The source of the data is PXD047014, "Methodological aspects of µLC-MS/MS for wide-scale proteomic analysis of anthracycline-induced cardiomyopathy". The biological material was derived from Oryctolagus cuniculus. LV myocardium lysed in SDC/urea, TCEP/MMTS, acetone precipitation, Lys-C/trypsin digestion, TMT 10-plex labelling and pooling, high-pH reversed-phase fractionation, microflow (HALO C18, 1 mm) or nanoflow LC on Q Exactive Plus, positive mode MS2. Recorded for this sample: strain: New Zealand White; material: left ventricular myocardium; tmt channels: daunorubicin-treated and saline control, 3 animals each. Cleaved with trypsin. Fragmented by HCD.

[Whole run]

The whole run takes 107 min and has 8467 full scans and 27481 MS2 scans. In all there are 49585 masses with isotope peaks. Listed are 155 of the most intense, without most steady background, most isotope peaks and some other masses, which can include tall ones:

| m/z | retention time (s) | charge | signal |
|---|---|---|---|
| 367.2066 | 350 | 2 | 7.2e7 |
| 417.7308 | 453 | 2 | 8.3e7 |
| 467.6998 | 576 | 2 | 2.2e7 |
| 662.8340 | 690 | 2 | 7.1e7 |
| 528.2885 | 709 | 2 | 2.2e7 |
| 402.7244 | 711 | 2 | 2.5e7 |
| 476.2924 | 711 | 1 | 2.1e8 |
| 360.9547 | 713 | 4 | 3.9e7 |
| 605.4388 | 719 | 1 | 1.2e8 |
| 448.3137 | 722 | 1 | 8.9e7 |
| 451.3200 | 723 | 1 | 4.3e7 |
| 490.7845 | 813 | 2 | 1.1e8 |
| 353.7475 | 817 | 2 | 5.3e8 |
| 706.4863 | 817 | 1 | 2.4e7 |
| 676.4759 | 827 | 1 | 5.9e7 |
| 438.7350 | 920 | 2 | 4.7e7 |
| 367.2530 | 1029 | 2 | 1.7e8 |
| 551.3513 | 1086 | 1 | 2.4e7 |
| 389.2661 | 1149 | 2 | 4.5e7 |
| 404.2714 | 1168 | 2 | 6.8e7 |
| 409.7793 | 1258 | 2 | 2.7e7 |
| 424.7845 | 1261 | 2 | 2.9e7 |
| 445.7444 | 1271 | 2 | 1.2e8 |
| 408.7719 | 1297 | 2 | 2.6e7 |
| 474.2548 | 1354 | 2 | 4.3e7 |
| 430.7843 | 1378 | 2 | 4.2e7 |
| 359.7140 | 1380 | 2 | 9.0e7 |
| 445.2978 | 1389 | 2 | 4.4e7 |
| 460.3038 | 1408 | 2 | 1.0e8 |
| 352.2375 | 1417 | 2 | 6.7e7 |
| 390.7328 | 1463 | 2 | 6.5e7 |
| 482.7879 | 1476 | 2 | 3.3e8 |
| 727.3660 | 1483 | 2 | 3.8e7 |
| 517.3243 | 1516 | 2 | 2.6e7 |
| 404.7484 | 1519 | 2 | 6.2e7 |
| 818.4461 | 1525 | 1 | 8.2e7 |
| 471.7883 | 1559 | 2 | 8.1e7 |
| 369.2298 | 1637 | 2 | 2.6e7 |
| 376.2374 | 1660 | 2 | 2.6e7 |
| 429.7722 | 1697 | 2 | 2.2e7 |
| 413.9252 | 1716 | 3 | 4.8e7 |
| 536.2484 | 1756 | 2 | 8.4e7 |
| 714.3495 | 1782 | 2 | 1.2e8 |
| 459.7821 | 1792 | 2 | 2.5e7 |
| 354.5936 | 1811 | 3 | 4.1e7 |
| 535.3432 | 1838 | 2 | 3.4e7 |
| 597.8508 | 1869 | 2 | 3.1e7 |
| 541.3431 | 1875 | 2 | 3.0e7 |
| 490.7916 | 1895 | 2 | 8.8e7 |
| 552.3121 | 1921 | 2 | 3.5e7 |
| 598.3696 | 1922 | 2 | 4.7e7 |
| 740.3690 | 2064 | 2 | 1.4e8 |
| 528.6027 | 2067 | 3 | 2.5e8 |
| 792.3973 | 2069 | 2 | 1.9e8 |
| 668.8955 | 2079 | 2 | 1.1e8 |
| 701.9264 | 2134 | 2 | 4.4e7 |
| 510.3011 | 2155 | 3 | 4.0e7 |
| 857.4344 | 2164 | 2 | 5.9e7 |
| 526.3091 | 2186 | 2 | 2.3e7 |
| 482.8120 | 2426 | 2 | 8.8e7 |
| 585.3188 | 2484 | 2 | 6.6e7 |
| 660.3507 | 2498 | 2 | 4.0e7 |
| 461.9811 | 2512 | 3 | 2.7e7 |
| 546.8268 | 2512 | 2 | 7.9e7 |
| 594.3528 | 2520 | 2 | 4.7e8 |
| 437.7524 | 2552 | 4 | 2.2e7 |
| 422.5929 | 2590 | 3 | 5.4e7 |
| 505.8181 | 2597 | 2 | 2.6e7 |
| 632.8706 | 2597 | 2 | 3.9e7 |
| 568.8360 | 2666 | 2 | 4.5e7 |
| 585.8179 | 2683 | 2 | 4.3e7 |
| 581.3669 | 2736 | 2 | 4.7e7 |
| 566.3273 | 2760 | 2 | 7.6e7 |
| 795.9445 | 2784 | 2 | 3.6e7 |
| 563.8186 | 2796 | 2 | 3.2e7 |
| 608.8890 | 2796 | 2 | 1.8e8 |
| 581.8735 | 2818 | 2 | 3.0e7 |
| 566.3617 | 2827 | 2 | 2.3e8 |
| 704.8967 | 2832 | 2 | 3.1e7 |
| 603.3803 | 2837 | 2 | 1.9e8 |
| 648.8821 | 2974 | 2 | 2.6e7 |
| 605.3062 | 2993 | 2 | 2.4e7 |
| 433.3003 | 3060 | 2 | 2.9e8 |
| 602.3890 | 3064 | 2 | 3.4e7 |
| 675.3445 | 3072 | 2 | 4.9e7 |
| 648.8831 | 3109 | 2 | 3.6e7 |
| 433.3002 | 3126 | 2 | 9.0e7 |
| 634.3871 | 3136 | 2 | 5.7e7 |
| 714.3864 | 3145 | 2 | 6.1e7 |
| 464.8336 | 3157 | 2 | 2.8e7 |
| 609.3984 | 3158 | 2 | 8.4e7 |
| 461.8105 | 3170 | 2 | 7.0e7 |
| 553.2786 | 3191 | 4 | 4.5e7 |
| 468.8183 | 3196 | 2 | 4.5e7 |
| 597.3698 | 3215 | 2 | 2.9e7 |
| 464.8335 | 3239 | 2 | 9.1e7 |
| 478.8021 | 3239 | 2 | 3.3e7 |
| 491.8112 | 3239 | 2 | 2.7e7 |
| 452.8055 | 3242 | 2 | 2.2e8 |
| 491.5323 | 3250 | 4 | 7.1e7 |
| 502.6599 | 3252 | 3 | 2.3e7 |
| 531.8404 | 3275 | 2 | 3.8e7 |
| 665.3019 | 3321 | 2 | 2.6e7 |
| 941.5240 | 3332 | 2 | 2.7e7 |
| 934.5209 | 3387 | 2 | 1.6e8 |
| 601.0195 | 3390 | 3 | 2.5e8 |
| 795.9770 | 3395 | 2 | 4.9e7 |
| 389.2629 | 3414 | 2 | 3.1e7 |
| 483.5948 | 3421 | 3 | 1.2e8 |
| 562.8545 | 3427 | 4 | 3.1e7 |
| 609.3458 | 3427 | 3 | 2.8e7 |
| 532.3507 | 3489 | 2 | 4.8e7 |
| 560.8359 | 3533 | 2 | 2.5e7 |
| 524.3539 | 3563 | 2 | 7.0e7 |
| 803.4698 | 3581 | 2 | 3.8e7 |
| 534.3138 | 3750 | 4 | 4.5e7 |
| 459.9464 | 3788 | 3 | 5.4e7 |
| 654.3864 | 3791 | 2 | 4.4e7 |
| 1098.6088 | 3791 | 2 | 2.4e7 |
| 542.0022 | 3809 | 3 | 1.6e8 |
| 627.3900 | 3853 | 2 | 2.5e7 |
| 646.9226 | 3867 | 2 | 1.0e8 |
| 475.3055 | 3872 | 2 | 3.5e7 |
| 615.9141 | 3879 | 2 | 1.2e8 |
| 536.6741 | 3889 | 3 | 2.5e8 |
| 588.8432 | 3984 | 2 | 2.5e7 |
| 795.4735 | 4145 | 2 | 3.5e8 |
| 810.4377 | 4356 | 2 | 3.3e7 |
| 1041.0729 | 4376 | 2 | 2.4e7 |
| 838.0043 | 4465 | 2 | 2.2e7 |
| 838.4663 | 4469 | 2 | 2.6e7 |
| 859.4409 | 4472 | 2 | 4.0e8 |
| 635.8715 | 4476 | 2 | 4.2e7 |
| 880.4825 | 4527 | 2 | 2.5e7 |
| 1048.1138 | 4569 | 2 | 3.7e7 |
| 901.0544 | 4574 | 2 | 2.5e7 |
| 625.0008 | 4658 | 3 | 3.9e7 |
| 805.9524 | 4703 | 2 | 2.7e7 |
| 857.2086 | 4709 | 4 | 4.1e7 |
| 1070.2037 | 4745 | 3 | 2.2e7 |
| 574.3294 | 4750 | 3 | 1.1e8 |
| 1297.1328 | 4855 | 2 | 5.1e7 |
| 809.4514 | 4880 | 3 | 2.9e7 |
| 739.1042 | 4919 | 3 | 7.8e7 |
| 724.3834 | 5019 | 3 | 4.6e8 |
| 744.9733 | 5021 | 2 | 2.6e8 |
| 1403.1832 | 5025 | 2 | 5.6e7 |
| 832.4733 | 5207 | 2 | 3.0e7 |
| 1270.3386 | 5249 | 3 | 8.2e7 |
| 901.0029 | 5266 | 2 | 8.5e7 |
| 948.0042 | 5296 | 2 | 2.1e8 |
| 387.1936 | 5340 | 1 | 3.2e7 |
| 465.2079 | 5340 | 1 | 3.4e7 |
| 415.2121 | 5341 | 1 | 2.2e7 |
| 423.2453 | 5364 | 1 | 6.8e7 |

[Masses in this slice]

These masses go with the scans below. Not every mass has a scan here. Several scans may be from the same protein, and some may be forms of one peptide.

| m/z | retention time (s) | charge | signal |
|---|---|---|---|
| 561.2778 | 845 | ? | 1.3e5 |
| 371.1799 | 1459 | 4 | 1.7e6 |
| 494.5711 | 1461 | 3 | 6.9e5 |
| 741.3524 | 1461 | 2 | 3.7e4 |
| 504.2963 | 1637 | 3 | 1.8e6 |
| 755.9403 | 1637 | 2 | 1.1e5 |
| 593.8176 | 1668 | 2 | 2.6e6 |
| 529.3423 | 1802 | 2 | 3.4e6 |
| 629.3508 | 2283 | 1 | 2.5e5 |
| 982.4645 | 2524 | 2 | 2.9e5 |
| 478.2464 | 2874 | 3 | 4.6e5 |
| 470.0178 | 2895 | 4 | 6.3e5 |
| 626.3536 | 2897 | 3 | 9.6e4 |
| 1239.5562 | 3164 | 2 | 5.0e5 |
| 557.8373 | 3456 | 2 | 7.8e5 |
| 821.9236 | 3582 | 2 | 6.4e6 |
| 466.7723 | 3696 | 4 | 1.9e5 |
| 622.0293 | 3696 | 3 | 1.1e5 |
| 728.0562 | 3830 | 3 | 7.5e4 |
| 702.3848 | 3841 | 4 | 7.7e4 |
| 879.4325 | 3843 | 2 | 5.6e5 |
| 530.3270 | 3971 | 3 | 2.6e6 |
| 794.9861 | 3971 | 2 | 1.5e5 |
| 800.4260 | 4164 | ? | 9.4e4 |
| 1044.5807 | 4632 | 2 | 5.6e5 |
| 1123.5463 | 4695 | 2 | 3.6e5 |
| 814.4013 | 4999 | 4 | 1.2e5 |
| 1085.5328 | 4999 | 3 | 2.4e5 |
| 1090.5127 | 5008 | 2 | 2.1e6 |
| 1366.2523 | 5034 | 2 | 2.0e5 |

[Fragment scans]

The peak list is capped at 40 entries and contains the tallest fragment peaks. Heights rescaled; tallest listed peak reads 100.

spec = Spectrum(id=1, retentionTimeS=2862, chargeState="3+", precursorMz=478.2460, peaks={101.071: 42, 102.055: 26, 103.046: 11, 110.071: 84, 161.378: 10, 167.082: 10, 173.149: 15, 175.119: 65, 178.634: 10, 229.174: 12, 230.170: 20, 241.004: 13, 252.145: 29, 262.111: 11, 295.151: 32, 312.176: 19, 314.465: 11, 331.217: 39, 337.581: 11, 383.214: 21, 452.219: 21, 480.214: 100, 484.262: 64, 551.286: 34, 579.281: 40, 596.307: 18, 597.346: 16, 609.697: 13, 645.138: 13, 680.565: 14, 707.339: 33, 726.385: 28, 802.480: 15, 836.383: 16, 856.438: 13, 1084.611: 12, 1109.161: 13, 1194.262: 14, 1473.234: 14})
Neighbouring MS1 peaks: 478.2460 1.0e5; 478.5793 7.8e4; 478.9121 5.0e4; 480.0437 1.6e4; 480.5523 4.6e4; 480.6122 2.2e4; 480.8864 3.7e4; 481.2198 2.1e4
Likeliest peptide: (tmt)-TC(mmts)VQEITAHR, very high, 99%
Protein: Striatin-3 (STRN3, G1T196)
Labelled peaks: immonium Q 101.071, immonium E 102.055, immonium H 110.071, y1 175.119, tag ion 230.170, y2-17 295.151, y2 312.176, b1 331.217, y3 383.214, a2 452.219, b2 480.214, y4 484.262, a3 551.286, b3 579.281, y5 597.346, b4 707.339, y6 726.385, b5 836.383

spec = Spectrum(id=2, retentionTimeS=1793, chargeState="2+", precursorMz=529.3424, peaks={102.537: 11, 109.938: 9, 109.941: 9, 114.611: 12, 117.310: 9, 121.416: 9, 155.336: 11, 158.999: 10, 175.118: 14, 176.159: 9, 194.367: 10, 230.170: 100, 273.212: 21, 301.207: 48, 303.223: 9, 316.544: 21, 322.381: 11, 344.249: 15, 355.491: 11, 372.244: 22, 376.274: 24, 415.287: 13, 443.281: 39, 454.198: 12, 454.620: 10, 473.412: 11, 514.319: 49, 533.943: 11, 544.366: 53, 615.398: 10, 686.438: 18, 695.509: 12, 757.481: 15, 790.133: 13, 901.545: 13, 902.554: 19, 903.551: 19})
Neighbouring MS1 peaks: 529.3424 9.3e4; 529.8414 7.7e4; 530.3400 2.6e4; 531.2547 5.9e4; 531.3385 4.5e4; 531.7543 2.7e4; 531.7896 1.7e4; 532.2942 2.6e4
Likeliest peptide: (tmt)-AAAAPAK(tmt), very high, 98%
Protein: Large ribosomal subunit protein uL10 (RPLP0, G1SPK4)
Labelled peaks: tag ion 230.170, a1 273.212, b1 301.207, a2 344.249, b2 372.244, y1 376.274, a3 415.287, b3 443.281, b4 514.319, y3 544.366, y4 615.398, y5 686.438, y6 757.481

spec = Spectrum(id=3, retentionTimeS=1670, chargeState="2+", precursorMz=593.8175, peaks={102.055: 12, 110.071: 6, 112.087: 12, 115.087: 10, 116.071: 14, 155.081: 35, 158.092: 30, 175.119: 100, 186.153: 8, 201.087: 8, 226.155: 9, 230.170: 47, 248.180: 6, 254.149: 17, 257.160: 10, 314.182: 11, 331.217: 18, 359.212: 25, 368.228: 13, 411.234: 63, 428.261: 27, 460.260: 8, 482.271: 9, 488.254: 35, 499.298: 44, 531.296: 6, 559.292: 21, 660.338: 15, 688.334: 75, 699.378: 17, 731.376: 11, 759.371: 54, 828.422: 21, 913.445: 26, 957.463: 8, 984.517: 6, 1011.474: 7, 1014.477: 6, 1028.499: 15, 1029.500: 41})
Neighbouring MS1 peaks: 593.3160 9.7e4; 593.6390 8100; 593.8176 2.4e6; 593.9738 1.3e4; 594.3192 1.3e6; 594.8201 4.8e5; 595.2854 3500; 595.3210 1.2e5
Likeliest peptide: (tmt)-EEAEAPGVR, very high, 99%
Protein: Heparin binding growth factor (HDGF, A0A5F9CXA1)
Labelled peaks: immonium E 102.055, immonium R-17 112.087, int. PG 155.081, y1-17 158.092, y1 175.119, int. EA 201.087, tag ion 230.170, int. PGV 254.149, y2-17 257.160, y3-17 314.182, a1 331.217, b1 359.212, y4-17 411.234, y4 428.261, a2 460.260, y5-17 482.271, b2 488.254, y5 499.298, a3 531.296, b3 559.292, a4 660.338, b4 688.334, y7 699.378, a5 731.376, b5 759.371, y8 828.422, b7 913.445

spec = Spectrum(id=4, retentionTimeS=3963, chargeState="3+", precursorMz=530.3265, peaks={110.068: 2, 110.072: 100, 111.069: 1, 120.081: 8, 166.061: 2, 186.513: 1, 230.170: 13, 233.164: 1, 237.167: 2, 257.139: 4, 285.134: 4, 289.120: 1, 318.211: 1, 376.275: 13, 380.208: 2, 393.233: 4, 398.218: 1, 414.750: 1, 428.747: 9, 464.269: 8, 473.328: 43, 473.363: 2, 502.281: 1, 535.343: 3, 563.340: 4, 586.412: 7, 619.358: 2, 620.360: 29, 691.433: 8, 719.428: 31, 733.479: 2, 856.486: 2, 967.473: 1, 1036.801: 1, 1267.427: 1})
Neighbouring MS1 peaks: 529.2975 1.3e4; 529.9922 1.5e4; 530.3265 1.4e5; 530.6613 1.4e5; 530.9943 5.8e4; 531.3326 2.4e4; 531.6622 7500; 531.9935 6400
Likeliest peptide: (tmt)-YAVGVHFLPK(tmt), very high, 99%
Protein: Adenosylhomocysteinase (AHCY, G1SVH0)
Labelled peaks: immonium H 110.072, immonium F 120.081, tag ion 230.170, y2^2+ 237.167, int. HF-28 257.139, int. HF 285.134, y1 376.275, b1 393.233, int. HFL 398.218, b6^2+ 428.747, b2 464.269, y2 473.328, b7^2+ 502.281, a3 535.343, b3 563.340, y3 586.412, b4 620.360, a5 691.433, b5 719.428, y4 733.479, b6 856.486

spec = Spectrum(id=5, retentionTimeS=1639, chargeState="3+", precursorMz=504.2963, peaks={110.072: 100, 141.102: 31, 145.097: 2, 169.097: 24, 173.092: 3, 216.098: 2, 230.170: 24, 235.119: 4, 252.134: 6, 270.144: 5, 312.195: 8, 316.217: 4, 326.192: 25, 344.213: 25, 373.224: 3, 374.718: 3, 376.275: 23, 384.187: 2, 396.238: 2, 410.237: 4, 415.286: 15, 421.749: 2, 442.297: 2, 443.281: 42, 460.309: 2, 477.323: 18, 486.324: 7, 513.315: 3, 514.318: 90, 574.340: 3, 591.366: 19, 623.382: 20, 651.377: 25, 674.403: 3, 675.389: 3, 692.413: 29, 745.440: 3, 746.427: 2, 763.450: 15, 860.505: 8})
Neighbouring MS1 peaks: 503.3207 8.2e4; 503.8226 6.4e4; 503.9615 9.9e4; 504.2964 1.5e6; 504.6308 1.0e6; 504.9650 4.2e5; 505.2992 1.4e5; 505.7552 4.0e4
Likeliest peptide: (tmt)-NVAHPATNTK(tmt), very high, 99%
Protein: Ig gamma chain C region (P01870)
Labelled peaks: immonium H 110.072, int. PA-28 141.102, int. AT-28 145.097, int. PA 169.097, int. AT 173.092, int. TN 216.098, tag ion 230.170, int. HP 235.119, int. PAT-18 252.134, int. PAT 270.144, a1 316.217, b4^2+ 326.192, b1 344.213, y5-18^2+ 373.224, b5^2+ 374.718, y1 376.275, int. PATN 384.187, b6^2+ 410.237, a2 415.286, y6-18^2+ 421.749, b2 443.281, y2 477.323, a3 486.324, b3 514.318, y3-17 574.340, y3 591.366, a4 623.382, b4 651.377, y4-18 674.403, y4-17 675.389, y4 692.413, y5-18 745.440, y5-17 746.427, y5 763.450, y6 860.505

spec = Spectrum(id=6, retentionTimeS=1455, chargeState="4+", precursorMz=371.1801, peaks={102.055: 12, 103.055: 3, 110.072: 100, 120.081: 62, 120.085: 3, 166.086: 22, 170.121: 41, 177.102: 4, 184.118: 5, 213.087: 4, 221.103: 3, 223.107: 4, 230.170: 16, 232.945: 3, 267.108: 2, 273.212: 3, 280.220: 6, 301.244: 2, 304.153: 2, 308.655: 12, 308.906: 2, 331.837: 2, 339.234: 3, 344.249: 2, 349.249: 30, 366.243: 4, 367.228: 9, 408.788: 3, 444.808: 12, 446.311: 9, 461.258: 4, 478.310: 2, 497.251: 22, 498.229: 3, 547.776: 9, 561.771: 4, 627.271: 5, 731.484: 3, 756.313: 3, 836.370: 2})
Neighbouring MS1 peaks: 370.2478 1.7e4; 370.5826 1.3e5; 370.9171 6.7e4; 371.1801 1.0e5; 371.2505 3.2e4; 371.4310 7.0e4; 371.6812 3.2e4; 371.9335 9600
Likeliest peptide: (tmt)-HEERPDEHGF, very high, 98%
Protein: Heat shock protein family B (small) member 6 (HSPB6, G1U1F6)
Labelled peaks: immonium E 102.055, immonium H 110.072, immonium F 120.081, y1 166.086, b1^2+ 184.118, int. PD 213.087, y2 223.107, tag ion 230.170, int. EH 267.108, b3-18^2+ 304.153, b6^3+ 331.837, a1 339.234, b1 367.228, b6^2+ 497.251, int. ERPD 498.229, b7^2+ 561.771

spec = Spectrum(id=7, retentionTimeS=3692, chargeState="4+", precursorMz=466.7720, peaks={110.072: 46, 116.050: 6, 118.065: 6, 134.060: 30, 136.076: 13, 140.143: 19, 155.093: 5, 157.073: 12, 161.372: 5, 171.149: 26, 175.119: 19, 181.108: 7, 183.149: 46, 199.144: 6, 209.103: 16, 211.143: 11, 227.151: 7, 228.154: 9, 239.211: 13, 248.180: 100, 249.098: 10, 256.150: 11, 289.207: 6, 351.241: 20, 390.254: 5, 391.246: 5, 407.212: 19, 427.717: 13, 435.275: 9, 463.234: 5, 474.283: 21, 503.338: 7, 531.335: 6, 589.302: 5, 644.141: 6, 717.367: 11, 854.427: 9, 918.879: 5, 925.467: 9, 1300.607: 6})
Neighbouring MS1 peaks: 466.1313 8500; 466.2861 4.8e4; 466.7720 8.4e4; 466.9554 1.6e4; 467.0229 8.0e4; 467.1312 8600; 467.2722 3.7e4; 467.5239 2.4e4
Likeliest peptide: (tmt)-VVSTLPIAHQDWLR, high, 90%
Protein: a variant or close relative of Ig gamma chain C region (P01870)
Labelled peaks: immonium H 110.072, y1 175.119, y6^2+ 427.717, y7^2+ 463.234, y3 474.283, y5 717.367, y6 854.427, y7 925.467

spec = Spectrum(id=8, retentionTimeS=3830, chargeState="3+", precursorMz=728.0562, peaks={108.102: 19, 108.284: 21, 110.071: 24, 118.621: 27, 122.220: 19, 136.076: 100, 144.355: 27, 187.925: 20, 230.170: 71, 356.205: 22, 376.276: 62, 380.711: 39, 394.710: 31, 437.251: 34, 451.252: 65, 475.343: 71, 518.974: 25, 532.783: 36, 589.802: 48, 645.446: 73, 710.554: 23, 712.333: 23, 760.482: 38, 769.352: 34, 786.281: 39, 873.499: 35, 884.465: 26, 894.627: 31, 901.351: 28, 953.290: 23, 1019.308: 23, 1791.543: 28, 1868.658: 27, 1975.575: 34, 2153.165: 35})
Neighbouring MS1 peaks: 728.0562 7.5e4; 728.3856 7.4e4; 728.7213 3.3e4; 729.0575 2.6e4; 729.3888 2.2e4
Likeliest peptide: (tmt)-RGPC(mmts)VIYNEDN(deam)GIVK(tmt), high, 90%
Protein: Large ribosomal subunit protein uL4 (RPL4, G1SVW5)
Labelled peaks: immonium Y 136.076, tag ion 230.170, y1 376.276, b5^2+ 394.710, b6^2+ 451.252, y2 475.343, b7^2+ 532.783, b8^2+ 589.802, y4 645.446, y5 760.482, b11^2+ 769.352, b6-17 884.465

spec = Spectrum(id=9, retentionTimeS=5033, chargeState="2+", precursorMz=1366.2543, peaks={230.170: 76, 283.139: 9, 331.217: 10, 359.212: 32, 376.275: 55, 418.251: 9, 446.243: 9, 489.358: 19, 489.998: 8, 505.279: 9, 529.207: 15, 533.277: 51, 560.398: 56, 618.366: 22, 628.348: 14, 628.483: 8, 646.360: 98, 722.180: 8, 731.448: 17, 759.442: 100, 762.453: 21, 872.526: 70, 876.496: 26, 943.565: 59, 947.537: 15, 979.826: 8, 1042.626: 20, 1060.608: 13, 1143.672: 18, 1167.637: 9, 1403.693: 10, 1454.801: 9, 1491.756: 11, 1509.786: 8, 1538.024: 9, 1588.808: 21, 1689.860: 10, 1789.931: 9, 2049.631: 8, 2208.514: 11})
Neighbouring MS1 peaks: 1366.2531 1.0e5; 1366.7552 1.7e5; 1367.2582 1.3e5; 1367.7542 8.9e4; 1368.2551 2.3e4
Likeliest peptide: (tmt)-ESSLILAVTPANMDLANSDALK(tmt), very high, 99%
Protein: Dynamin-2 (DNM2, A0A5F9CXE0)
Labelled peaks: tag ion 230.170, int. PAN 283.139, a1 331.217, b1 359.212, y1 376.275, a2 418.251, b2 446.243, y2 489.358, a3 505.279, int. PANMD 529.207, b3 533.277, y3 560.398, a4 618.366, b4-18 628.348, b4 646.360, a5 731.448, b5 759.442, y5 762.453, b6 872.526, y6 876.496, b7 943.565, y7 947.537, b8 1042.626, y8 1060.608, b9 1143.672, y11-17 1403.693, y12 1491.756, y13 1588.808, y14 1689.860

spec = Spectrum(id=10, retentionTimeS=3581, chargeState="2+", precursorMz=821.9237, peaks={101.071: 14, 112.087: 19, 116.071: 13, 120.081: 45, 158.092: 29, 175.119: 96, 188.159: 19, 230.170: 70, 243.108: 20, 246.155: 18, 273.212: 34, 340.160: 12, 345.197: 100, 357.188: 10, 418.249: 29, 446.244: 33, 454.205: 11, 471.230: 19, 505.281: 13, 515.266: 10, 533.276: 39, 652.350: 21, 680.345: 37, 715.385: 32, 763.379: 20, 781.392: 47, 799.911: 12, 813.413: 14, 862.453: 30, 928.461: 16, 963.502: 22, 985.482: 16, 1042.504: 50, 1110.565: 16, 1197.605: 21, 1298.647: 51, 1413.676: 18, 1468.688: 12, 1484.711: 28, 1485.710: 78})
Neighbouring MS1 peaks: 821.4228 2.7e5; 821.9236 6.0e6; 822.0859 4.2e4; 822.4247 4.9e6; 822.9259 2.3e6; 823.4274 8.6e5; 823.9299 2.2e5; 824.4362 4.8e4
Likeliest peptide: (tmt)-DTSFTFGGLNQAR, very high, 99%
Protein: NAD(P)(+)--arginine ADP-ribosyltransferase (ART3, A0A5F9C2N4)
Labelled peaks: immonium Q 101.071, immonium R-17 112.087, immonium F 120.081, y1-17 158.092, y1 175.119, tag ion 230.170, int. NQ 243.108, y2 246.155, b1 345.197, y3-17 357.188, a2 418.249, b2 446.244, y4-17 471.230, a3 505.281, b3-18 515.266, b3 533.276, a4 652.350, b4 680.345, y7 715.385, b5-18 763.379, b5 781.392, p-17^2+ 813.413, y8 862.453, b6 928.461, y9 963.502, b7 985.482, b8 1042.504, y10 1110.565, y11 1197.605, y12 1298.647

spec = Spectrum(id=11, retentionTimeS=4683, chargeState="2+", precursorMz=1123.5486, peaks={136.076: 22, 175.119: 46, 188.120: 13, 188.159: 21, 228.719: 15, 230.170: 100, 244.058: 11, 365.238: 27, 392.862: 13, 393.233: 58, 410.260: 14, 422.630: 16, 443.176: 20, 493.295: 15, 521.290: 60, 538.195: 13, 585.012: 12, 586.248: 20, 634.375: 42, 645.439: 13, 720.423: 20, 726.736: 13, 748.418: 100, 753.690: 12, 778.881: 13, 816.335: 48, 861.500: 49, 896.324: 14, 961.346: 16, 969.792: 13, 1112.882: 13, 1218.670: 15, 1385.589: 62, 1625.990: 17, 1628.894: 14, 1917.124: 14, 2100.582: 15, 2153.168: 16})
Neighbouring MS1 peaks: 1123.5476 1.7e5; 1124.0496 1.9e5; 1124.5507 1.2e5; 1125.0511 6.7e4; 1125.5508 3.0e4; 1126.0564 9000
Likeliest peptide: (tmt)-YQLNLPPYPDTEC(mmts)VYR, very high, 99%
Protein: NAD(P)H-hydrate epimerase (APOA1BP, G1TB49)
Labelled peaks: immonium Y 136.076, y1 175.119, tag ion 230.170, a1 365.238, b1 393.233, int. PDTE 443.176, a2 493.295, b2 521.290, y4 586.248, b3 634.375, a4 720.423, b4 748.418, y6 816.335, b5 861.500, b8 1218.670, y11 1385.589

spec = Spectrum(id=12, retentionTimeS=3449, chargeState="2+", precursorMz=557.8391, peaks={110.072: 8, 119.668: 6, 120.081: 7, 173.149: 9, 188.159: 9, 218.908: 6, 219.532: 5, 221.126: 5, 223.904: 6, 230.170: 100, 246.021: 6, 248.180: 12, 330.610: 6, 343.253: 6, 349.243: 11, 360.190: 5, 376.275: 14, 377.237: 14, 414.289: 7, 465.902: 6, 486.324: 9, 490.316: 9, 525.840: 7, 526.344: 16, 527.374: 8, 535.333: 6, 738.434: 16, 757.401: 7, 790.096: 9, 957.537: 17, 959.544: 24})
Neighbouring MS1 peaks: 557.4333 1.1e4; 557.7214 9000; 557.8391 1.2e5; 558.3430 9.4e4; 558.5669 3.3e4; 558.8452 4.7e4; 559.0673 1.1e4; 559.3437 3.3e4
Likeliest peptide: unidentified

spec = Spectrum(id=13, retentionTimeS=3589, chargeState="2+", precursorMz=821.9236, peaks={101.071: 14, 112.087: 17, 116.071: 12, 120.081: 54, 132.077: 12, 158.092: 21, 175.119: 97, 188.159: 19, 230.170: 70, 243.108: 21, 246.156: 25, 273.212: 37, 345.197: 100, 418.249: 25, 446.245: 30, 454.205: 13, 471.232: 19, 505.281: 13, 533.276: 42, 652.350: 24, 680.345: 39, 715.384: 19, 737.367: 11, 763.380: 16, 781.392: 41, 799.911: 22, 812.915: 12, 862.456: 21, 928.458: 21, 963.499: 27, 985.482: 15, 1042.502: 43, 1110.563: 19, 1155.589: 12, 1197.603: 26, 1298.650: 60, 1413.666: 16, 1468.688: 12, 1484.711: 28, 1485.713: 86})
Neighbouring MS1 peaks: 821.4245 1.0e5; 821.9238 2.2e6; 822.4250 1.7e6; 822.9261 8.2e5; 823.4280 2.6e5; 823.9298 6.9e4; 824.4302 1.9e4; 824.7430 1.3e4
The same precursor as scan 10 and at about the same time. Shared peaks include scan 10's y1, y2, y7, y8, y9, y10, y11 and y12.
Likeliest peptide: (tmt)-DTSFTFGGLNQAR, very high, 99%
Protein: NAD(P)(+)--arginine ADP-ribosyltransferase (ART3, A0A5F9C2N4)
Labelled peaks: immonium Q 101.071, immonium R-17 112.087, immonium F 120.081, y1-17 158.092, y1 175.119, tag ion 230.170, int. NQ 243.108, y2 246.156, b1 345.197, a2 418.249, b2 446.245, y4-17 471.232, a3 505.281, b3 533.276, a4 652.350, b4 680.345, y7 715.384, b5-18 763.380, b5 781.392, p-18^2+ 812.915, y8 862.456, b6 928.458, y9 963.499, b7 985.482, b8 1042.502, y10 1110.563, b9 1155.589, y11 1197.603, y12 1298.650

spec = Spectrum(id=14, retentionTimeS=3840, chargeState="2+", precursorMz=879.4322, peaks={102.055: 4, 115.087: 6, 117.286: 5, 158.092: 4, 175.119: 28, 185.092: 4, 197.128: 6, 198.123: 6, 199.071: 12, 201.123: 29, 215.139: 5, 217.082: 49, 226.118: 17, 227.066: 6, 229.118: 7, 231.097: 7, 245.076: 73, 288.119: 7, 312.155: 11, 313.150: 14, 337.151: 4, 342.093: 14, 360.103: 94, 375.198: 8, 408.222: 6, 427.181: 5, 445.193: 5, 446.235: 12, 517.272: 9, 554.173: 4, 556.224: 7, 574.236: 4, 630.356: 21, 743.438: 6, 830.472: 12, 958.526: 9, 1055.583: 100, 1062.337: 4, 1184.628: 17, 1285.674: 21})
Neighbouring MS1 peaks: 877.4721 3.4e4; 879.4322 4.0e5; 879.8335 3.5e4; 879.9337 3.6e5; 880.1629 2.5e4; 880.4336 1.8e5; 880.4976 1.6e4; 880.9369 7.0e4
Likeliest peptide: DEDITEPQSILAAAER, very high, 99%
Protein: Glutathione S-transferase kappa 1 (GSTK1, U3KN22)
Labelled peaks: immonium E 102.055, y1-17 158.092, y1 175.119, int. IT-18 197.128, int. PQ-28 198.123, int. SI 201.123, int. IT 215.139, a2 217.082, int. PQ 226.118, b2-18 227.066, int. DI 229.118, int. TE 231.097, b2 245.076, int. PQS 313.150, b3-18 342.093, b3 360.103, y3 375.198, y4 446.235, y5 517.272, b5-18 556.224, b5 574.236, y6 630.356, y7 743.438, y8 830.472, y9 958.526, y10 1055.583, y11 1184.628, y12 1285.674

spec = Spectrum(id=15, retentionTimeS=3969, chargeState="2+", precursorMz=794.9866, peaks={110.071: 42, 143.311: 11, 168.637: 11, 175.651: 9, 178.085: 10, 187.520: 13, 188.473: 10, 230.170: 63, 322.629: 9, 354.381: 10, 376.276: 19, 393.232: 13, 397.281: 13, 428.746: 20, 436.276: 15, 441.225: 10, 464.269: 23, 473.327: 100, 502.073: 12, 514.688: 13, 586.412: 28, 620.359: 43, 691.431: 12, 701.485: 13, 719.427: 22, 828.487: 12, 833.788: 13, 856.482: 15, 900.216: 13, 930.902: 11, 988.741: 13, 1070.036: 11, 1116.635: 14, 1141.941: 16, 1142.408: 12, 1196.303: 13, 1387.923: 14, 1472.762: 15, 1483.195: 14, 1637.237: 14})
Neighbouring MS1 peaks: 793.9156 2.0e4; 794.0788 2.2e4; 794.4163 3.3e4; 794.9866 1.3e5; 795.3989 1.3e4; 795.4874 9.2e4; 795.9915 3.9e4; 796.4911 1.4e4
The same neutral mass as scan 4, at another charge and at about the same time. Shared peaks include scan 4's b2, b4, b5, b6, b6^2+, y1, y2 and y3.
Likeliest peptide: (tmt)-YAVGVHFLPK(tmt), very high, 99%
Protein: Adenosylhomocysteinase (AHCY, G1SVH0)
Labelled peaks: immonium H 110.071, tag ion 230.170, y1 376.276, b1 393.232, b6^2+ 428.746, a2 436.276, int. GVHF 441.225, b2 464.269, y2 473.327, y3 586.412, b4 620.359, a5 691.431, b5 719.427, a6 828.487, b6 856.482, b8 1116.635

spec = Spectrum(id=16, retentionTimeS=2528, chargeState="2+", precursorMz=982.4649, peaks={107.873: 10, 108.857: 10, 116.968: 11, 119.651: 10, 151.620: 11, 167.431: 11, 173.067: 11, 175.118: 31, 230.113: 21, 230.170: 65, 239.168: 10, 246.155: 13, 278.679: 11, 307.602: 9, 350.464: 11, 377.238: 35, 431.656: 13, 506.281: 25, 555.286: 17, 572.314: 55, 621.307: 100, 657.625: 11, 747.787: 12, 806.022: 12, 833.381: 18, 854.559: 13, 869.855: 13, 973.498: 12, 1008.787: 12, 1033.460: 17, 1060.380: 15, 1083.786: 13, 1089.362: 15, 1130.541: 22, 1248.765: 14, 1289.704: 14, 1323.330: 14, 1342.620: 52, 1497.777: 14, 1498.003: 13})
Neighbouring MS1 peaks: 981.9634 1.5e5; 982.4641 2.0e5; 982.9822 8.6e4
Likeliest peptide: (tmt)-FEDPDAETQEPTQAR as its M+1 isotope, very high, 99%
Protein: NAD(P)(+)--arginine ADP-ribosyltransferase (ART3, A0A5F9C2N4)
Labelled peaks: y1 175.118, int. TQ 230.113, tag ion 230.170, y2 246.155, b1 377.238, b2 506.281, y5-17 555.286, y5 572.314, b3 621.307, b5 833.381, b7 1033.460, y10 1130.541, y12 1342.620

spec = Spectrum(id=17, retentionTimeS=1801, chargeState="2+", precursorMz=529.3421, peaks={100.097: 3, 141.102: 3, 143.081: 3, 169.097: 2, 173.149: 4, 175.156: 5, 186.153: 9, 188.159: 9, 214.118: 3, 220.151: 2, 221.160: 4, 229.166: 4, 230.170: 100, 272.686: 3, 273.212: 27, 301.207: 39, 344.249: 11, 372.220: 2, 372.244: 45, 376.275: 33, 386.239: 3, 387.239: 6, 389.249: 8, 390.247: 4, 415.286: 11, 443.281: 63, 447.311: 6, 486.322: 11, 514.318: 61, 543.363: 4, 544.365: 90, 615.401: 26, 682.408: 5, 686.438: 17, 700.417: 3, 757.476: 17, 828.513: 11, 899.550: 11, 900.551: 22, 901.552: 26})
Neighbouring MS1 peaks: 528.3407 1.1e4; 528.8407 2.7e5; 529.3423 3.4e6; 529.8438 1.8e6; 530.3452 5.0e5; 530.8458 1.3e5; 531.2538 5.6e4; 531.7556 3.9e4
The same precursor as scan 2 and at about the same time. The peaks in common include that scan's b2, b3, b4, y1, y3, y4, y5 and y6.
Likeliest peptide: (tmt)-AAAAPAK(tmt), very high, 99%
Protein: Large ribosomal subunit protein uL10 (RPLP0, G1SPK4)
Labelled peaks: int. AP-28 141.102, int. AA 143.081, int. AP 169.097, int. AAA 214.118, tag ion 230.170, a1 273.212, b1 301.207, a2 344.249, b2 372.244, y1 376.275, a3 415.286, b3 443.281, y2 447.311, a4 486.322, b4 514.318, y3 544.365, y4 615.401, b6 682.408, y5 686.438, y6 757.476

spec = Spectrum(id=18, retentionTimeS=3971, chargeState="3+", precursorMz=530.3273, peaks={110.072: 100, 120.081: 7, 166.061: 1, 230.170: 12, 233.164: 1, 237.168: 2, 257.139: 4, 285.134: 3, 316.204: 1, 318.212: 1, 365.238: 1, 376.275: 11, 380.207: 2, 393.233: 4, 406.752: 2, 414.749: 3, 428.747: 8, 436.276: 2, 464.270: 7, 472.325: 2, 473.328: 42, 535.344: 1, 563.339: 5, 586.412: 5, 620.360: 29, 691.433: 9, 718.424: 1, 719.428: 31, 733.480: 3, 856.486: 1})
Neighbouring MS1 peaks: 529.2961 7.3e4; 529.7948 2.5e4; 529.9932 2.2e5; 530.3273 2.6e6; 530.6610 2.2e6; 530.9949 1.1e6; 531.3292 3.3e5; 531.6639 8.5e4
The same neutral mass as scan 15, at another charge and at about the same time. Shared peaks include that scan's b2, b4, b5, b6, b6^2+, y1, y2 and y3.
Likeliest peptide: (tmt)-YAVGVHFLPK(tmt), very high, 99%
Protein: Adenosylhomocysteinase (AHCY, G1SVH0)
Labelled peaks: immonium H 110.072, immonium F 120.081, tag ion 230.170, y2^2+ 237.168, int. HF-28 257.139, int. HF 285.134, a1 365.238, y1 376.275, b1 393.233, b6^2+ 428.747, a2 436.276, b2 464.270, y2 473.328, a3 535.344, b3 563.339, y3 586.412, b4 620.360, a5 691.433, b5 719.428, y4 733.480, b6 856.486

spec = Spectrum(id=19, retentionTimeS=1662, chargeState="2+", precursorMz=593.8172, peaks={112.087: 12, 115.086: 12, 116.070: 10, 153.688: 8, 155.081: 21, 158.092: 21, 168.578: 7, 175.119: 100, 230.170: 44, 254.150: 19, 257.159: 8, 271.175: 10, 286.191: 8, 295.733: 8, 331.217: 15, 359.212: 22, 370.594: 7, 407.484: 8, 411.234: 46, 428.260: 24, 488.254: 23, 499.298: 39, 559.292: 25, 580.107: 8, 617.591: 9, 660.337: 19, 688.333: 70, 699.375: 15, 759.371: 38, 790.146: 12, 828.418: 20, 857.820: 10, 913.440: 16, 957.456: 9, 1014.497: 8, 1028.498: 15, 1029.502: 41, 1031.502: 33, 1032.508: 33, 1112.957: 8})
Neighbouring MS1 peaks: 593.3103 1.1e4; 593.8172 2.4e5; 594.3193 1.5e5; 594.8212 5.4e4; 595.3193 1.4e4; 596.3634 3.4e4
The same precursor as scan 3 and at about the same time. The peaks in common include scan 3's b4, b5, b7, y1, y4, y5, y7 and y8.
Likeliest peptide: (tmt)-EEAEAPGVR, very high, 99%
Protein: Heparin binding growth factor (HDGF, A0A5F9CXA1)
Labelled peaks: immonium R-17 112.087, int. PG 155.081, y1-17 158.092, y1 175.119, tag ion 230.170, int. PGV 254.150, y2-17 257.159, a1 331.217, b1 359.212, y4-17 411.234, y4 428.260, b2 488.254, y5 499.298, b3 559.292, a4 660.337, b4 688.333, y7 699.375, b5 759.371, y8 828.418, b7 913.440

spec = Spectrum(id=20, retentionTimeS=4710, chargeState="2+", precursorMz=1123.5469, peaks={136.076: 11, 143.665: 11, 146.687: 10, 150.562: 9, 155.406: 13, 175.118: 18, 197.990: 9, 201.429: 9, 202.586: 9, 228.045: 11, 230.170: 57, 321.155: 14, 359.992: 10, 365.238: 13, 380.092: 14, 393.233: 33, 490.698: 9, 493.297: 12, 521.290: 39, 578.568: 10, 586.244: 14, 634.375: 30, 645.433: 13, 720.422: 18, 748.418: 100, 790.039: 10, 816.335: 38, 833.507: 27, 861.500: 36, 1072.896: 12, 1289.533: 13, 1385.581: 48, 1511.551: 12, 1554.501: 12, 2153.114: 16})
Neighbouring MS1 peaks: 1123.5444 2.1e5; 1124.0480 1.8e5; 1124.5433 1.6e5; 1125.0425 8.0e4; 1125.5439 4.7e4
Same precursor as scan 11 and at about the same time. Shared peaks include that scan's b2, b3, b4, b5, y1, y4, y6 and y11.
Likeliest peptide: (tmt)-YQLNLPPYPDTEC(mmts)VYR, very high, 99%
Protein: NAD(P)H-hydrate epimerase (APOA1BP, G1TB49)
Labelled peaks: immonium Y 136.076, y1 175.118, tag ion 230.170, y2-17 321.155, a1 365.238, int. TEC(mmts) 380.092, b1 393.233, a2 493.297, b2 521.290, y4 586.244, b3 634.375, a4 720.422, b4 748.418, y6 816.335, a5 833.507, b5 861.500, y11 1385.581

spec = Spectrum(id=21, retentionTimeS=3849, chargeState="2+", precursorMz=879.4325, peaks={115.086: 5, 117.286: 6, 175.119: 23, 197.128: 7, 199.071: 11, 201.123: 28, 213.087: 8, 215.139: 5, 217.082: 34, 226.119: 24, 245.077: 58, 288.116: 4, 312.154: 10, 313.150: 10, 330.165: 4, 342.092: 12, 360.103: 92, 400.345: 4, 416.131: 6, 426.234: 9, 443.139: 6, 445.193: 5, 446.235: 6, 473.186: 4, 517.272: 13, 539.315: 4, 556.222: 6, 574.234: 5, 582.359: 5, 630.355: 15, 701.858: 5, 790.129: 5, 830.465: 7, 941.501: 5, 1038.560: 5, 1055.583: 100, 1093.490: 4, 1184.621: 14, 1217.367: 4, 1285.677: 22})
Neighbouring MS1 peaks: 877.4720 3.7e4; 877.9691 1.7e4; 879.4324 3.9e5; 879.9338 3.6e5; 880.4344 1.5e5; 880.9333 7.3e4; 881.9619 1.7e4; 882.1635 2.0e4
The same precursor as scan 14 and at about the same time. The peaks in common include scan 14's y1, y4, y5, y6, y8, y10, y11 and y12.
Likeliest peptide: DEDITEPQSILAAAER, very high, 99%
Protein: Glutathione S-transferase kappa 1 (GSTK1, U3KN22)
Labelled peaks: y1 175.119, int. IT-18 197.128, int. SI 201.123, int. IT 215.139, a2 217.082, int. PQ 226.119, b2 245.077, int. DIT-18 312.154, int. PQS 313.150, int. DIT 330.165, b3-18 342.092, b3 360.103, int. PQSI 426.234, a4 445.193, y4 446.235, b4 473.186, y5 517.272, int. PQSIL 539.315, b5-18 556.222, b5 574.234, y6 630.355, y8 830.465, y9-17 941.501, y10-17 1038.560, y10 1055.583, y11 1184.621, y12 1285.677

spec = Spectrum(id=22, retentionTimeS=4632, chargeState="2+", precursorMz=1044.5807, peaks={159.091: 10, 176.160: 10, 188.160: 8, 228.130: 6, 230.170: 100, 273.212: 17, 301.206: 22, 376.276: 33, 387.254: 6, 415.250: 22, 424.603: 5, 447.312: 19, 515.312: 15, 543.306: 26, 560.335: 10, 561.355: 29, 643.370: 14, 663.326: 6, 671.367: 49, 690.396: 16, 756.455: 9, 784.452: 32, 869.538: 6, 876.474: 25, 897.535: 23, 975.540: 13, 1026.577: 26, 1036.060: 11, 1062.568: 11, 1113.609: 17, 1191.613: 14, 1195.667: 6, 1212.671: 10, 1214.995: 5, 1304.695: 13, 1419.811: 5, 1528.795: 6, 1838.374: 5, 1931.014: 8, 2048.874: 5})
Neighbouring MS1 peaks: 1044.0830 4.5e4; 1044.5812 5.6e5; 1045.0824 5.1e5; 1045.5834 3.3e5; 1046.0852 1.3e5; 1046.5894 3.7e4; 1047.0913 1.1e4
Likeliest peptide: (tmt)-ANQQLLESVWENAK(tmt), very high, 99%
Protein: NAD(P)(+)--arginine ADP-ribosyltransferase (ART3, A0A5F9C2N4)
Labelled peaks: immonium W 159.091, tag ion 230.170, a1 273.212, b1 301.206, y1 376.276, a2 387.254, b2 415.250, y2 447.312, a3 515.312, b3 543.306, y3 561.355, a4 643.370, b4 671.367, y4 690.396, a5 756.455, b5 784.452, a6 869.538, y5 876.474, b6 897.535, y6 975.540, b7 1026.577, p-17^2+ 1036.060, y7 1062.568, b8 1113.609, y8 1191.613, b9 1212.671, y9 1304.695, y11-17 1528.795

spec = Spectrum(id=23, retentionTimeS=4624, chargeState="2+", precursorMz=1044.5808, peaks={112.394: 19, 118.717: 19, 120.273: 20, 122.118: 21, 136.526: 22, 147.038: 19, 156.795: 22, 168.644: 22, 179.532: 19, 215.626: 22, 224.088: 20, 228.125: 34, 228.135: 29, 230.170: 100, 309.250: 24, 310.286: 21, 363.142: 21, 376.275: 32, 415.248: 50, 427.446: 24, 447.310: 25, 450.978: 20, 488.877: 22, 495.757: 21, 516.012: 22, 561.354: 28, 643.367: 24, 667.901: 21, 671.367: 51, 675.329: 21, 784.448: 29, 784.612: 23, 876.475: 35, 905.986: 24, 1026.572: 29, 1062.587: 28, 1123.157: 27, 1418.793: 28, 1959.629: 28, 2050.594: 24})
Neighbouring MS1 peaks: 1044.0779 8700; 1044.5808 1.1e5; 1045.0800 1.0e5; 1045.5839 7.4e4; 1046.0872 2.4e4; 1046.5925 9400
Same precursor as scan 22 and at about the same time. Recurring here: scan 22's b4, b5, b7, y1, y2, y3, y5 and y7.
Likeliest peptide: (tmt)-ANQQLLESVWENAK(tmt), very high, 99%
Protein: NAD(P)(+)--arginine ADP-ribosyltransferase (ART3, A0A5F9C2N4)
Labelled peaks: tag ion 230.170, y1 376.275, b2 415.248, y2 447.310, y3 561.354, a4 643.367, b4 671.367, b5 784.448, y5 876.475, b7 1026.572, y7 1062.587

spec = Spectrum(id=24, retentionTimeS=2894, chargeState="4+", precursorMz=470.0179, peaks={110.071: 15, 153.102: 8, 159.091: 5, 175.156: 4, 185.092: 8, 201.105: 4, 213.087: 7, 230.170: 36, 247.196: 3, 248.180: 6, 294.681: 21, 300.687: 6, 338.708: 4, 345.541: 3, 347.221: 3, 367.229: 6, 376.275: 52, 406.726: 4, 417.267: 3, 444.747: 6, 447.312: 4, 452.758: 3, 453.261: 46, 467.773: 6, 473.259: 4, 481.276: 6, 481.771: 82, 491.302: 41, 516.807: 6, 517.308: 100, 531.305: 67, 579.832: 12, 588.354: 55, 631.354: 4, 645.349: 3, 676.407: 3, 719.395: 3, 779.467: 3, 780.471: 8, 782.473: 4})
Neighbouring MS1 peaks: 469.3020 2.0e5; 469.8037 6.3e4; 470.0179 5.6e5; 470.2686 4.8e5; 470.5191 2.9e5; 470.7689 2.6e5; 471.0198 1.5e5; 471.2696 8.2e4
Likeliest peptide: (tmt)-HLGRPDGVPMPDK(tmt), very high, 99%
Protein: Phosphoglycerate kinase (LOC100348124, G1T7Z6)
Labelled peaks: immonium H 110.071, int. PD-28 185.092, int. PD 213.087, tag ion 230.170, y3^2+ 294.681, b4-17^2+ 338.708, b4^2+ 347.221, b1 367.229, y1 376.275, b6-17^2+ 444.747, b6^2+ 453.261, b7-17^2+ 473.259, b7^2+ 481.771, y2 491.302, b8^2+ 531.305, b9^2+ 579.832, y3 588.354, b10^2+ 645.349, b4-17 676.407, y4 719.395

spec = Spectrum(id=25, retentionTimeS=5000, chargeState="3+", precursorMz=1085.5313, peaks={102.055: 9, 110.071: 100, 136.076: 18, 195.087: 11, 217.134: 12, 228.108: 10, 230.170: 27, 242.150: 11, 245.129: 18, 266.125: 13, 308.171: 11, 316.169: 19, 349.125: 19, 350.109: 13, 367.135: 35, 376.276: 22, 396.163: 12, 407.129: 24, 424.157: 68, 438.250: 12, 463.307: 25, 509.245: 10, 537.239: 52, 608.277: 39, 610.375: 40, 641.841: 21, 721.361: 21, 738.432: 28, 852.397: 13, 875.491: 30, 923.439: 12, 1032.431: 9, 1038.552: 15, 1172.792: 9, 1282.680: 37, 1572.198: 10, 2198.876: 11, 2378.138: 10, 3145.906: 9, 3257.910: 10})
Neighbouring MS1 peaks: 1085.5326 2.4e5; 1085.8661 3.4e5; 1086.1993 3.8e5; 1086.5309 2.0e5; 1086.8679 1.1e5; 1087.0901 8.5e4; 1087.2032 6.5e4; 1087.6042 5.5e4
Likeliest peptide: DNHGIALMAYLSEAQEQTPFYHQFSK(tmt), very high, 99%
Protein: NAD(P)(+)--arginine ADP-ribosyltransferase (ART3, A0A5F9C2N4)
Labelled peaks: immonium E 102.055, immonium H 110.071, immonium Y 136.076, int. HG 195.087, tag ion 230.170, int. GIA 242.150, int. LM 245.129, int. HQ 266.125, int. HGI 308.171, int. ALM 316.169, b3-18 349.125, b3-17 350.109, b3 367.135, y1 376.276, a4 396.163, b4-17 407.129, b4 424.157, y5^2+ 438.250, y2 463.307, a5 509.245, b5 537.239, b6 608.277, y3 610.375, y8^2+ 641.841, b7 721.361, y4 738.432, b8 852.397, y5 875.491, b9 923.439, y6 1038.552, y8 1282.680

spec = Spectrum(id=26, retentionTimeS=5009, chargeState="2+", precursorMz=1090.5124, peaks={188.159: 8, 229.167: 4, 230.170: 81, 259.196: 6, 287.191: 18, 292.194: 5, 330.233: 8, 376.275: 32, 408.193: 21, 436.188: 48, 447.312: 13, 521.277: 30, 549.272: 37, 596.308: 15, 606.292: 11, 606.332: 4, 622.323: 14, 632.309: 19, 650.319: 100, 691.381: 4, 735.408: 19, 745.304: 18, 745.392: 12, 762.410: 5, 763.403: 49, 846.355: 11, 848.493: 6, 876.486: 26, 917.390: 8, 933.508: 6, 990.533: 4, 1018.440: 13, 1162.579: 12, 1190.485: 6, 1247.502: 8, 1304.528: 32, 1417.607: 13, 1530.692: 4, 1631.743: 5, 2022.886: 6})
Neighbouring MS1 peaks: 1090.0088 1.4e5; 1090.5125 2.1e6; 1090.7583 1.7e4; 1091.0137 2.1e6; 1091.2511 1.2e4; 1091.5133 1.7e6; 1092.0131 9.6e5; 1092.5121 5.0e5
Likeliest peptide: (tmt)-GC(mmts)ITIIGGGDTATC(mmts)C(mmts)AK(tmt), very high, 99%
Protein: Phosphoglycerate kinase (LOC100348124, G1T7Z6)
Labelled peaks: tag ion 230.170, a1 259.196, b1 287.191, y1 376.275, a2 408.193, b2 436.188, y2 447.312, a3 521.277, b3 549.272, y3 596.308, a4 622.323, b4-18 632.309, b4 650.319, a5 735.408, y4 745.304, b5-18 745.392, b5 763.403, y5 846.355, a6 848.493, b6 876.486, y6 917.390, b7 933.508, b8 990.533, y7 1018.440, b10 1162.579, y9 1190.485, y10 1247.502, y11 1304.528, y12 1417.607, y13 1530.692, y14 1631.743

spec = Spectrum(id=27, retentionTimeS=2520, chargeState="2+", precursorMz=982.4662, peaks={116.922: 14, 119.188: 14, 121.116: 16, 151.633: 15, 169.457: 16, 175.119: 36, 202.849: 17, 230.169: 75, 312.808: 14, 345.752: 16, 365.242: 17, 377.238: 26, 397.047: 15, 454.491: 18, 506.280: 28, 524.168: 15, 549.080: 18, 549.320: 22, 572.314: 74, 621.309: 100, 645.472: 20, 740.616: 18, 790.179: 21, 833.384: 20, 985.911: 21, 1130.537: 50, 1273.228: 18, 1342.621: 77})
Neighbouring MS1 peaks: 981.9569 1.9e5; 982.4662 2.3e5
Likeliest peptide: (tmt)-FEDPDAETQEPTQAR as its M+1 isotope, high, 90%
Protein: NAD(P)(+)--arginine ADP-ribosyltransferase (ART3, A0A5F9C2N4)
Labelled peaks: y1 175.119, tag ion 230.169, b1 377.238, b2 506.280, y5 572.314, b3 621.309, b5 833.384, y10 1130.537, y12 1342.621

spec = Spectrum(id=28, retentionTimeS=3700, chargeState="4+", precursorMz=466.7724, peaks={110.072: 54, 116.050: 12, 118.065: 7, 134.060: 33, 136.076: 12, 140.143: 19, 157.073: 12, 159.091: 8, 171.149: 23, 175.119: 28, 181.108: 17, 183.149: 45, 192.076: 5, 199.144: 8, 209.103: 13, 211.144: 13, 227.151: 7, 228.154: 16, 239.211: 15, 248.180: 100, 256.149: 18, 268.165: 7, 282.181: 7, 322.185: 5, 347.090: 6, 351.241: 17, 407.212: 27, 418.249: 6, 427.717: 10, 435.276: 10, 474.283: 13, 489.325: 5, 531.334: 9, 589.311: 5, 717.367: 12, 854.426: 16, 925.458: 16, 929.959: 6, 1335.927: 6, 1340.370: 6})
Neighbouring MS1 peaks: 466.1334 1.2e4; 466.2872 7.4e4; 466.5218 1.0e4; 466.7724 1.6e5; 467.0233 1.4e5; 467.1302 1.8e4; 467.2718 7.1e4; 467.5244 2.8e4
The same precursor as scan 7 and at about the same time. Shared peaks include that scan's y1, y3, y5, y6, y6^2+ and y7.
Likeliest peptide: (tmt)-VVSTLPIAHQDWLR, high, 90%
Protein: a variant or close relative of Ig gamma chain C region (P01870)
Labelled peaks: immonium H 110.072, immonium W 159.091, y1 175.119, int. PIA 282.181, int. IAH 322.185, y6^2+ 427.717, y3 474.283, y4 589.311, y5 717.367, y6 854.426, y7 925.458

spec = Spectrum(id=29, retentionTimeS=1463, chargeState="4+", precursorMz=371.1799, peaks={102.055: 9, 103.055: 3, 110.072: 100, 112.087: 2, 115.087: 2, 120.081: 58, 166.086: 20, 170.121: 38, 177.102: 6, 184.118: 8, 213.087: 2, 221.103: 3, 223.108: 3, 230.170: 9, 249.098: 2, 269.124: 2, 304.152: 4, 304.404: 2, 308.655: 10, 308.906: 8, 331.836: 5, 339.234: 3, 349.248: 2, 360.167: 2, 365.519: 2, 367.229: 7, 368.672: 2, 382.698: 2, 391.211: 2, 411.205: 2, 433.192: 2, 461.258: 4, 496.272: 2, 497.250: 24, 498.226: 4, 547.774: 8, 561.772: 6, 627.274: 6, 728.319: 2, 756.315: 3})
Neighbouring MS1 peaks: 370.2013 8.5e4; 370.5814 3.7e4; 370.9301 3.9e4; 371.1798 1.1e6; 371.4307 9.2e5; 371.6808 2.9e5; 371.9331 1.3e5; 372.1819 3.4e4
Same precursor as scan 6 and at about the same time. The peaks in common include scan 6's b1, b1^2+, b6^2+, b6^3+, b7^2+, y1 and y2.
Likeliest peptide: (tmt)-HEERPDEHGF, very high, 99%
Protein: Heat shock protein family B (small) member 6 (HSPB6, G1U1F6)
Labelled peaks: immonium E 102.055, immonium H 110.072, immonium R-17 112.087, immonium F 120.081, y1 166.086, b1^2+ 184.118, int. PD 213.087, y2 223.108, tag ion 230.170, b3-18^2+ 304.152, b6^3+ 331.836, a1 339.234, y3 360.167, b1 367.229, b4-17^2+ 382.698, b4^2+ 391.211, b2 496.272, b6^2+ 497.250, b7^2+ 561.772

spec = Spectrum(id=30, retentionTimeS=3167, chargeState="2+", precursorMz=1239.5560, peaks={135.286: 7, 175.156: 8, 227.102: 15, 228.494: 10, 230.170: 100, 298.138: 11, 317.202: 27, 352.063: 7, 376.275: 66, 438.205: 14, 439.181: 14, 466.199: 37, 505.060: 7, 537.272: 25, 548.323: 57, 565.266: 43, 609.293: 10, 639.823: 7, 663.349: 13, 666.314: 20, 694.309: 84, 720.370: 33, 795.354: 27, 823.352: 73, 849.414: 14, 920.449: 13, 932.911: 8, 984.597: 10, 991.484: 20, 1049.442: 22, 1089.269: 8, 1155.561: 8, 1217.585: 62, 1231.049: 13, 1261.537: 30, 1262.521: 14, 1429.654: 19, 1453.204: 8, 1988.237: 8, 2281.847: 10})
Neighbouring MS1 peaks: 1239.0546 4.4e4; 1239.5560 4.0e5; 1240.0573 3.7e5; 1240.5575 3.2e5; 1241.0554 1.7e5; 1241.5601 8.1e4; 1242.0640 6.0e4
Likeliest peptide: (tmt)-SC(mmts)VEEPEPDPEAAEGDGDK(tmt), very high, 99%
Protein: Heparin binding growth factor (HDGF, A0A5F9CXA1)
Labelled peaks: int. EP 227.102, tag ion 230.170, int. PEA 298.138, b1 317.202, y1 376.275, a2 438.205, int. PEPD 439.181, b2 466.199, a3 537.272, y3 548.323, b3 565.266, y10^2+ 609.293, y4 663.349, a4 666.314, b4 694.309, y5 720.370, a5 795.354, b5 823.352, y6 849.414, y7 920.449, y8 991.484, b7 1049.442, y10 1217.585, p-17^2+ 1231.049, b9 1261.537, y12 1429.654

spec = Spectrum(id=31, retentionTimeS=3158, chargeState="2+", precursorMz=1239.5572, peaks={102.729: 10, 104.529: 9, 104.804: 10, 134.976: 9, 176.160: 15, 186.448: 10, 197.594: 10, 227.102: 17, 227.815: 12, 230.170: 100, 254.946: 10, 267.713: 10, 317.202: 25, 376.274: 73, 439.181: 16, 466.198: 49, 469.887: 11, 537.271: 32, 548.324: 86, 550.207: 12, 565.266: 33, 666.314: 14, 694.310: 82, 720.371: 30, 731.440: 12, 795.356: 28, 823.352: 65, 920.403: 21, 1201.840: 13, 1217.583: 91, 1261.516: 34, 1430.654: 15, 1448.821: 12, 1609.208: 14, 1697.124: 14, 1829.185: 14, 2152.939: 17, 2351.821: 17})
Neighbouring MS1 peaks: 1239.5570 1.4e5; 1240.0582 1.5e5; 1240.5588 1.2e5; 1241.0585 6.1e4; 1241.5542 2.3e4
Same precursor as scan 30 and at about the same time. The peaks in common include scan 30's b3, b4, b5, b9, y1, y3, y5 and y10.
Likeliest peptide: (tmt)-SC(mmts)VEEPEPDPEAAEGDGDK(tmt), very high, 99%
Protein: Heparin binding growth factor (HDGF, A0A5F9CXA1)
Labelled peaks: int. EP 227.102, tag ion 230.170, b1 317.202, y1 376.274, int. PEPD 439.181, b2 466.198, a3 537.271, y3 548.324, b3 565.266, a4 666.314, b4 694.310, y5 720.371, a5 795.356, b5 823.352, b6 920.403, y10 1217.583, b9 1261.516

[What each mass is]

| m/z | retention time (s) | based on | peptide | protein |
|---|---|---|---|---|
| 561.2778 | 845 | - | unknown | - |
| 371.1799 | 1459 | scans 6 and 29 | (tmt)-HEERPDEHGF | HSPB6 |
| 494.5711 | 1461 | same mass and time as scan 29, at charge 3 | (tmt)-HEERPDEHGF | HSPB6 |
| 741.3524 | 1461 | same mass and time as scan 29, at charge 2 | (tmt)-HEERPDEHGF | HSPB6 |
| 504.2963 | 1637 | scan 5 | (tmt)-NVAHPATNTK(tmt) | Ig gamma chain C region (P01870) |
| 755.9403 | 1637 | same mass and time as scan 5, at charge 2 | (tmt)-NVAHPATNTK(tmt) | Ig gamma chain C region (P01870) |
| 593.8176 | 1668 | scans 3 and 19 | (tmt)-EEAEAPGVR | HDGF |
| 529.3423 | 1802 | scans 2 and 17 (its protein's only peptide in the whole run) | (tmt)-AAAAPAK(tmt) | RPLP0 (rests on one peptide) |
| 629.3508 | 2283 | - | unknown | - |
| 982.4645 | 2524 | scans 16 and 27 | (tmt)-FEDPDAETQEPTQAR as its M+1 isotope | ART3 |
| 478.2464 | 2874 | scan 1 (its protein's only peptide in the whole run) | (tmt)-TC(mmts)VQEITAHR | STRN3 (rests on one peptide) |
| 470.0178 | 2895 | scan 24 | (tmt)-HLGRPDGVPMPDK(tmt) | Phosphoglycerate kinase (G1T7Z6) |
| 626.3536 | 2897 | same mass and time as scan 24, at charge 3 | (tmt)-HLGRPDGVPMPDK(tmt) | Phosphoglycerate kinase (G1T7Z6) |
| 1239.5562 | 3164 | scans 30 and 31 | (tmt)-SC(mmts)VEEPEPDPEAAEGDGDK(tmt) | HDGF |
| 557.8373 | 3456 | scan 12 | unknown | - |
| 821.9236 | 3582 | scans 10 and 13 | (tmt)-DTSFTFGGLNQAR | ART3 |
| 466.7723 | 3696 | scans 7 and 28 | (tmt)-VVSTLPIAHQDWLR | a variant or close relative of Ig gamma chain C region (P01870) |
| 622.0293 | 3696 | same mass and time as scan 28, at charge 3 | (tmt)-VVSTLPIAHQDWLR | a variant or close relative of Ig gamma chain C region (P01870) |
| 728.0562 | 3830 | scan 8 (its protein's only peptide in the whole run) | (tmt)-RGPC(mmts)VIYNEDN(deam)GIVK(tmt) | RPL4 (rests on one peptide) |
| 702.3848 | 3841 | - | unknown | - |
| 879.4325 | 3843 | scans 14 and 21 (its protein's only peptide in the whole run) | DEDITEPQSILAAAER | GSTK1 (rests on one peptide) |
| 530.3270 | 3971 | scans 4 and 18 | (tmt)-YAVGVHFLPK(tmt) | AHCY |
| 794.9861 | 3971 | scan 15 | (tmt)-YAVGVHFLPK(tmt) | AHCY |
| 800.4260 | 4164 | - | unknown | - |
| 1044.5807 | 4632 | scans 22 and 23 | (tmt)-ANQQLLESVWENAK(tmt) | ART3 |
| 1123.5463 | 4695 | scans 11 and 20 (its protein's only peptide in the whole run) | (tmt)-YQLNLPPYPDTEC(mmts)VYR | APOA1BP (rests on one peptide) |
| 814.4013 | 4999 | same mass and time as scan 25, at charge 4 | DNHGIALMAYLSEAQEQTPFYHQFSK(tmt) | ART3 |
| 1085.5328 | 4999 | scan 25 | DNHGIALMAYLSEAQEQTPFYHQFSK(tmt) | ART3 |
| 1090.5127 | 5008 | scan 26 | (tmt)-GC(mmts)ITIIGGGDTATC(mmts)C(mmts)AK(tmt) | Phosphoglycerate kinase (G1T7Z6) |
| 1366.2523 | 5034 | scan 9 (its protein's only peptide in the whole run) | (tmt)-ESSLILAVTPANMDLANSDALK(tmt) | DNM2 (rests on one peptide) |

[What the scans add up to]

- Scans 3, 19, 30 and 31: 2 peptides of Heparin binding growth factor (HDGF, A0A5F9CXA1). These scans cover residues 107-125 and 218-226 of its 240 residues.
- Scans 5, 7 and 28: 2 peptides of Ig gamma chain C region (P01870) or of its close relatives.
- Scans 10, 13, 16, 22, 23, 25 and 27: 4 peptides of NAD(P)(+)--arginine ADP-ribosyltransferase (ART3, A0A5F9C2N4). These scans cover residues 61-74, 92-117, 166-178 and 287-301 of its 419 residues.
- Scans 24 and 26: 2 peptides of Phosphoglycerate kinase (LOC100348124, G1T7Z6). These scans cover residues 63-75 and 366-382 of its 417 residues.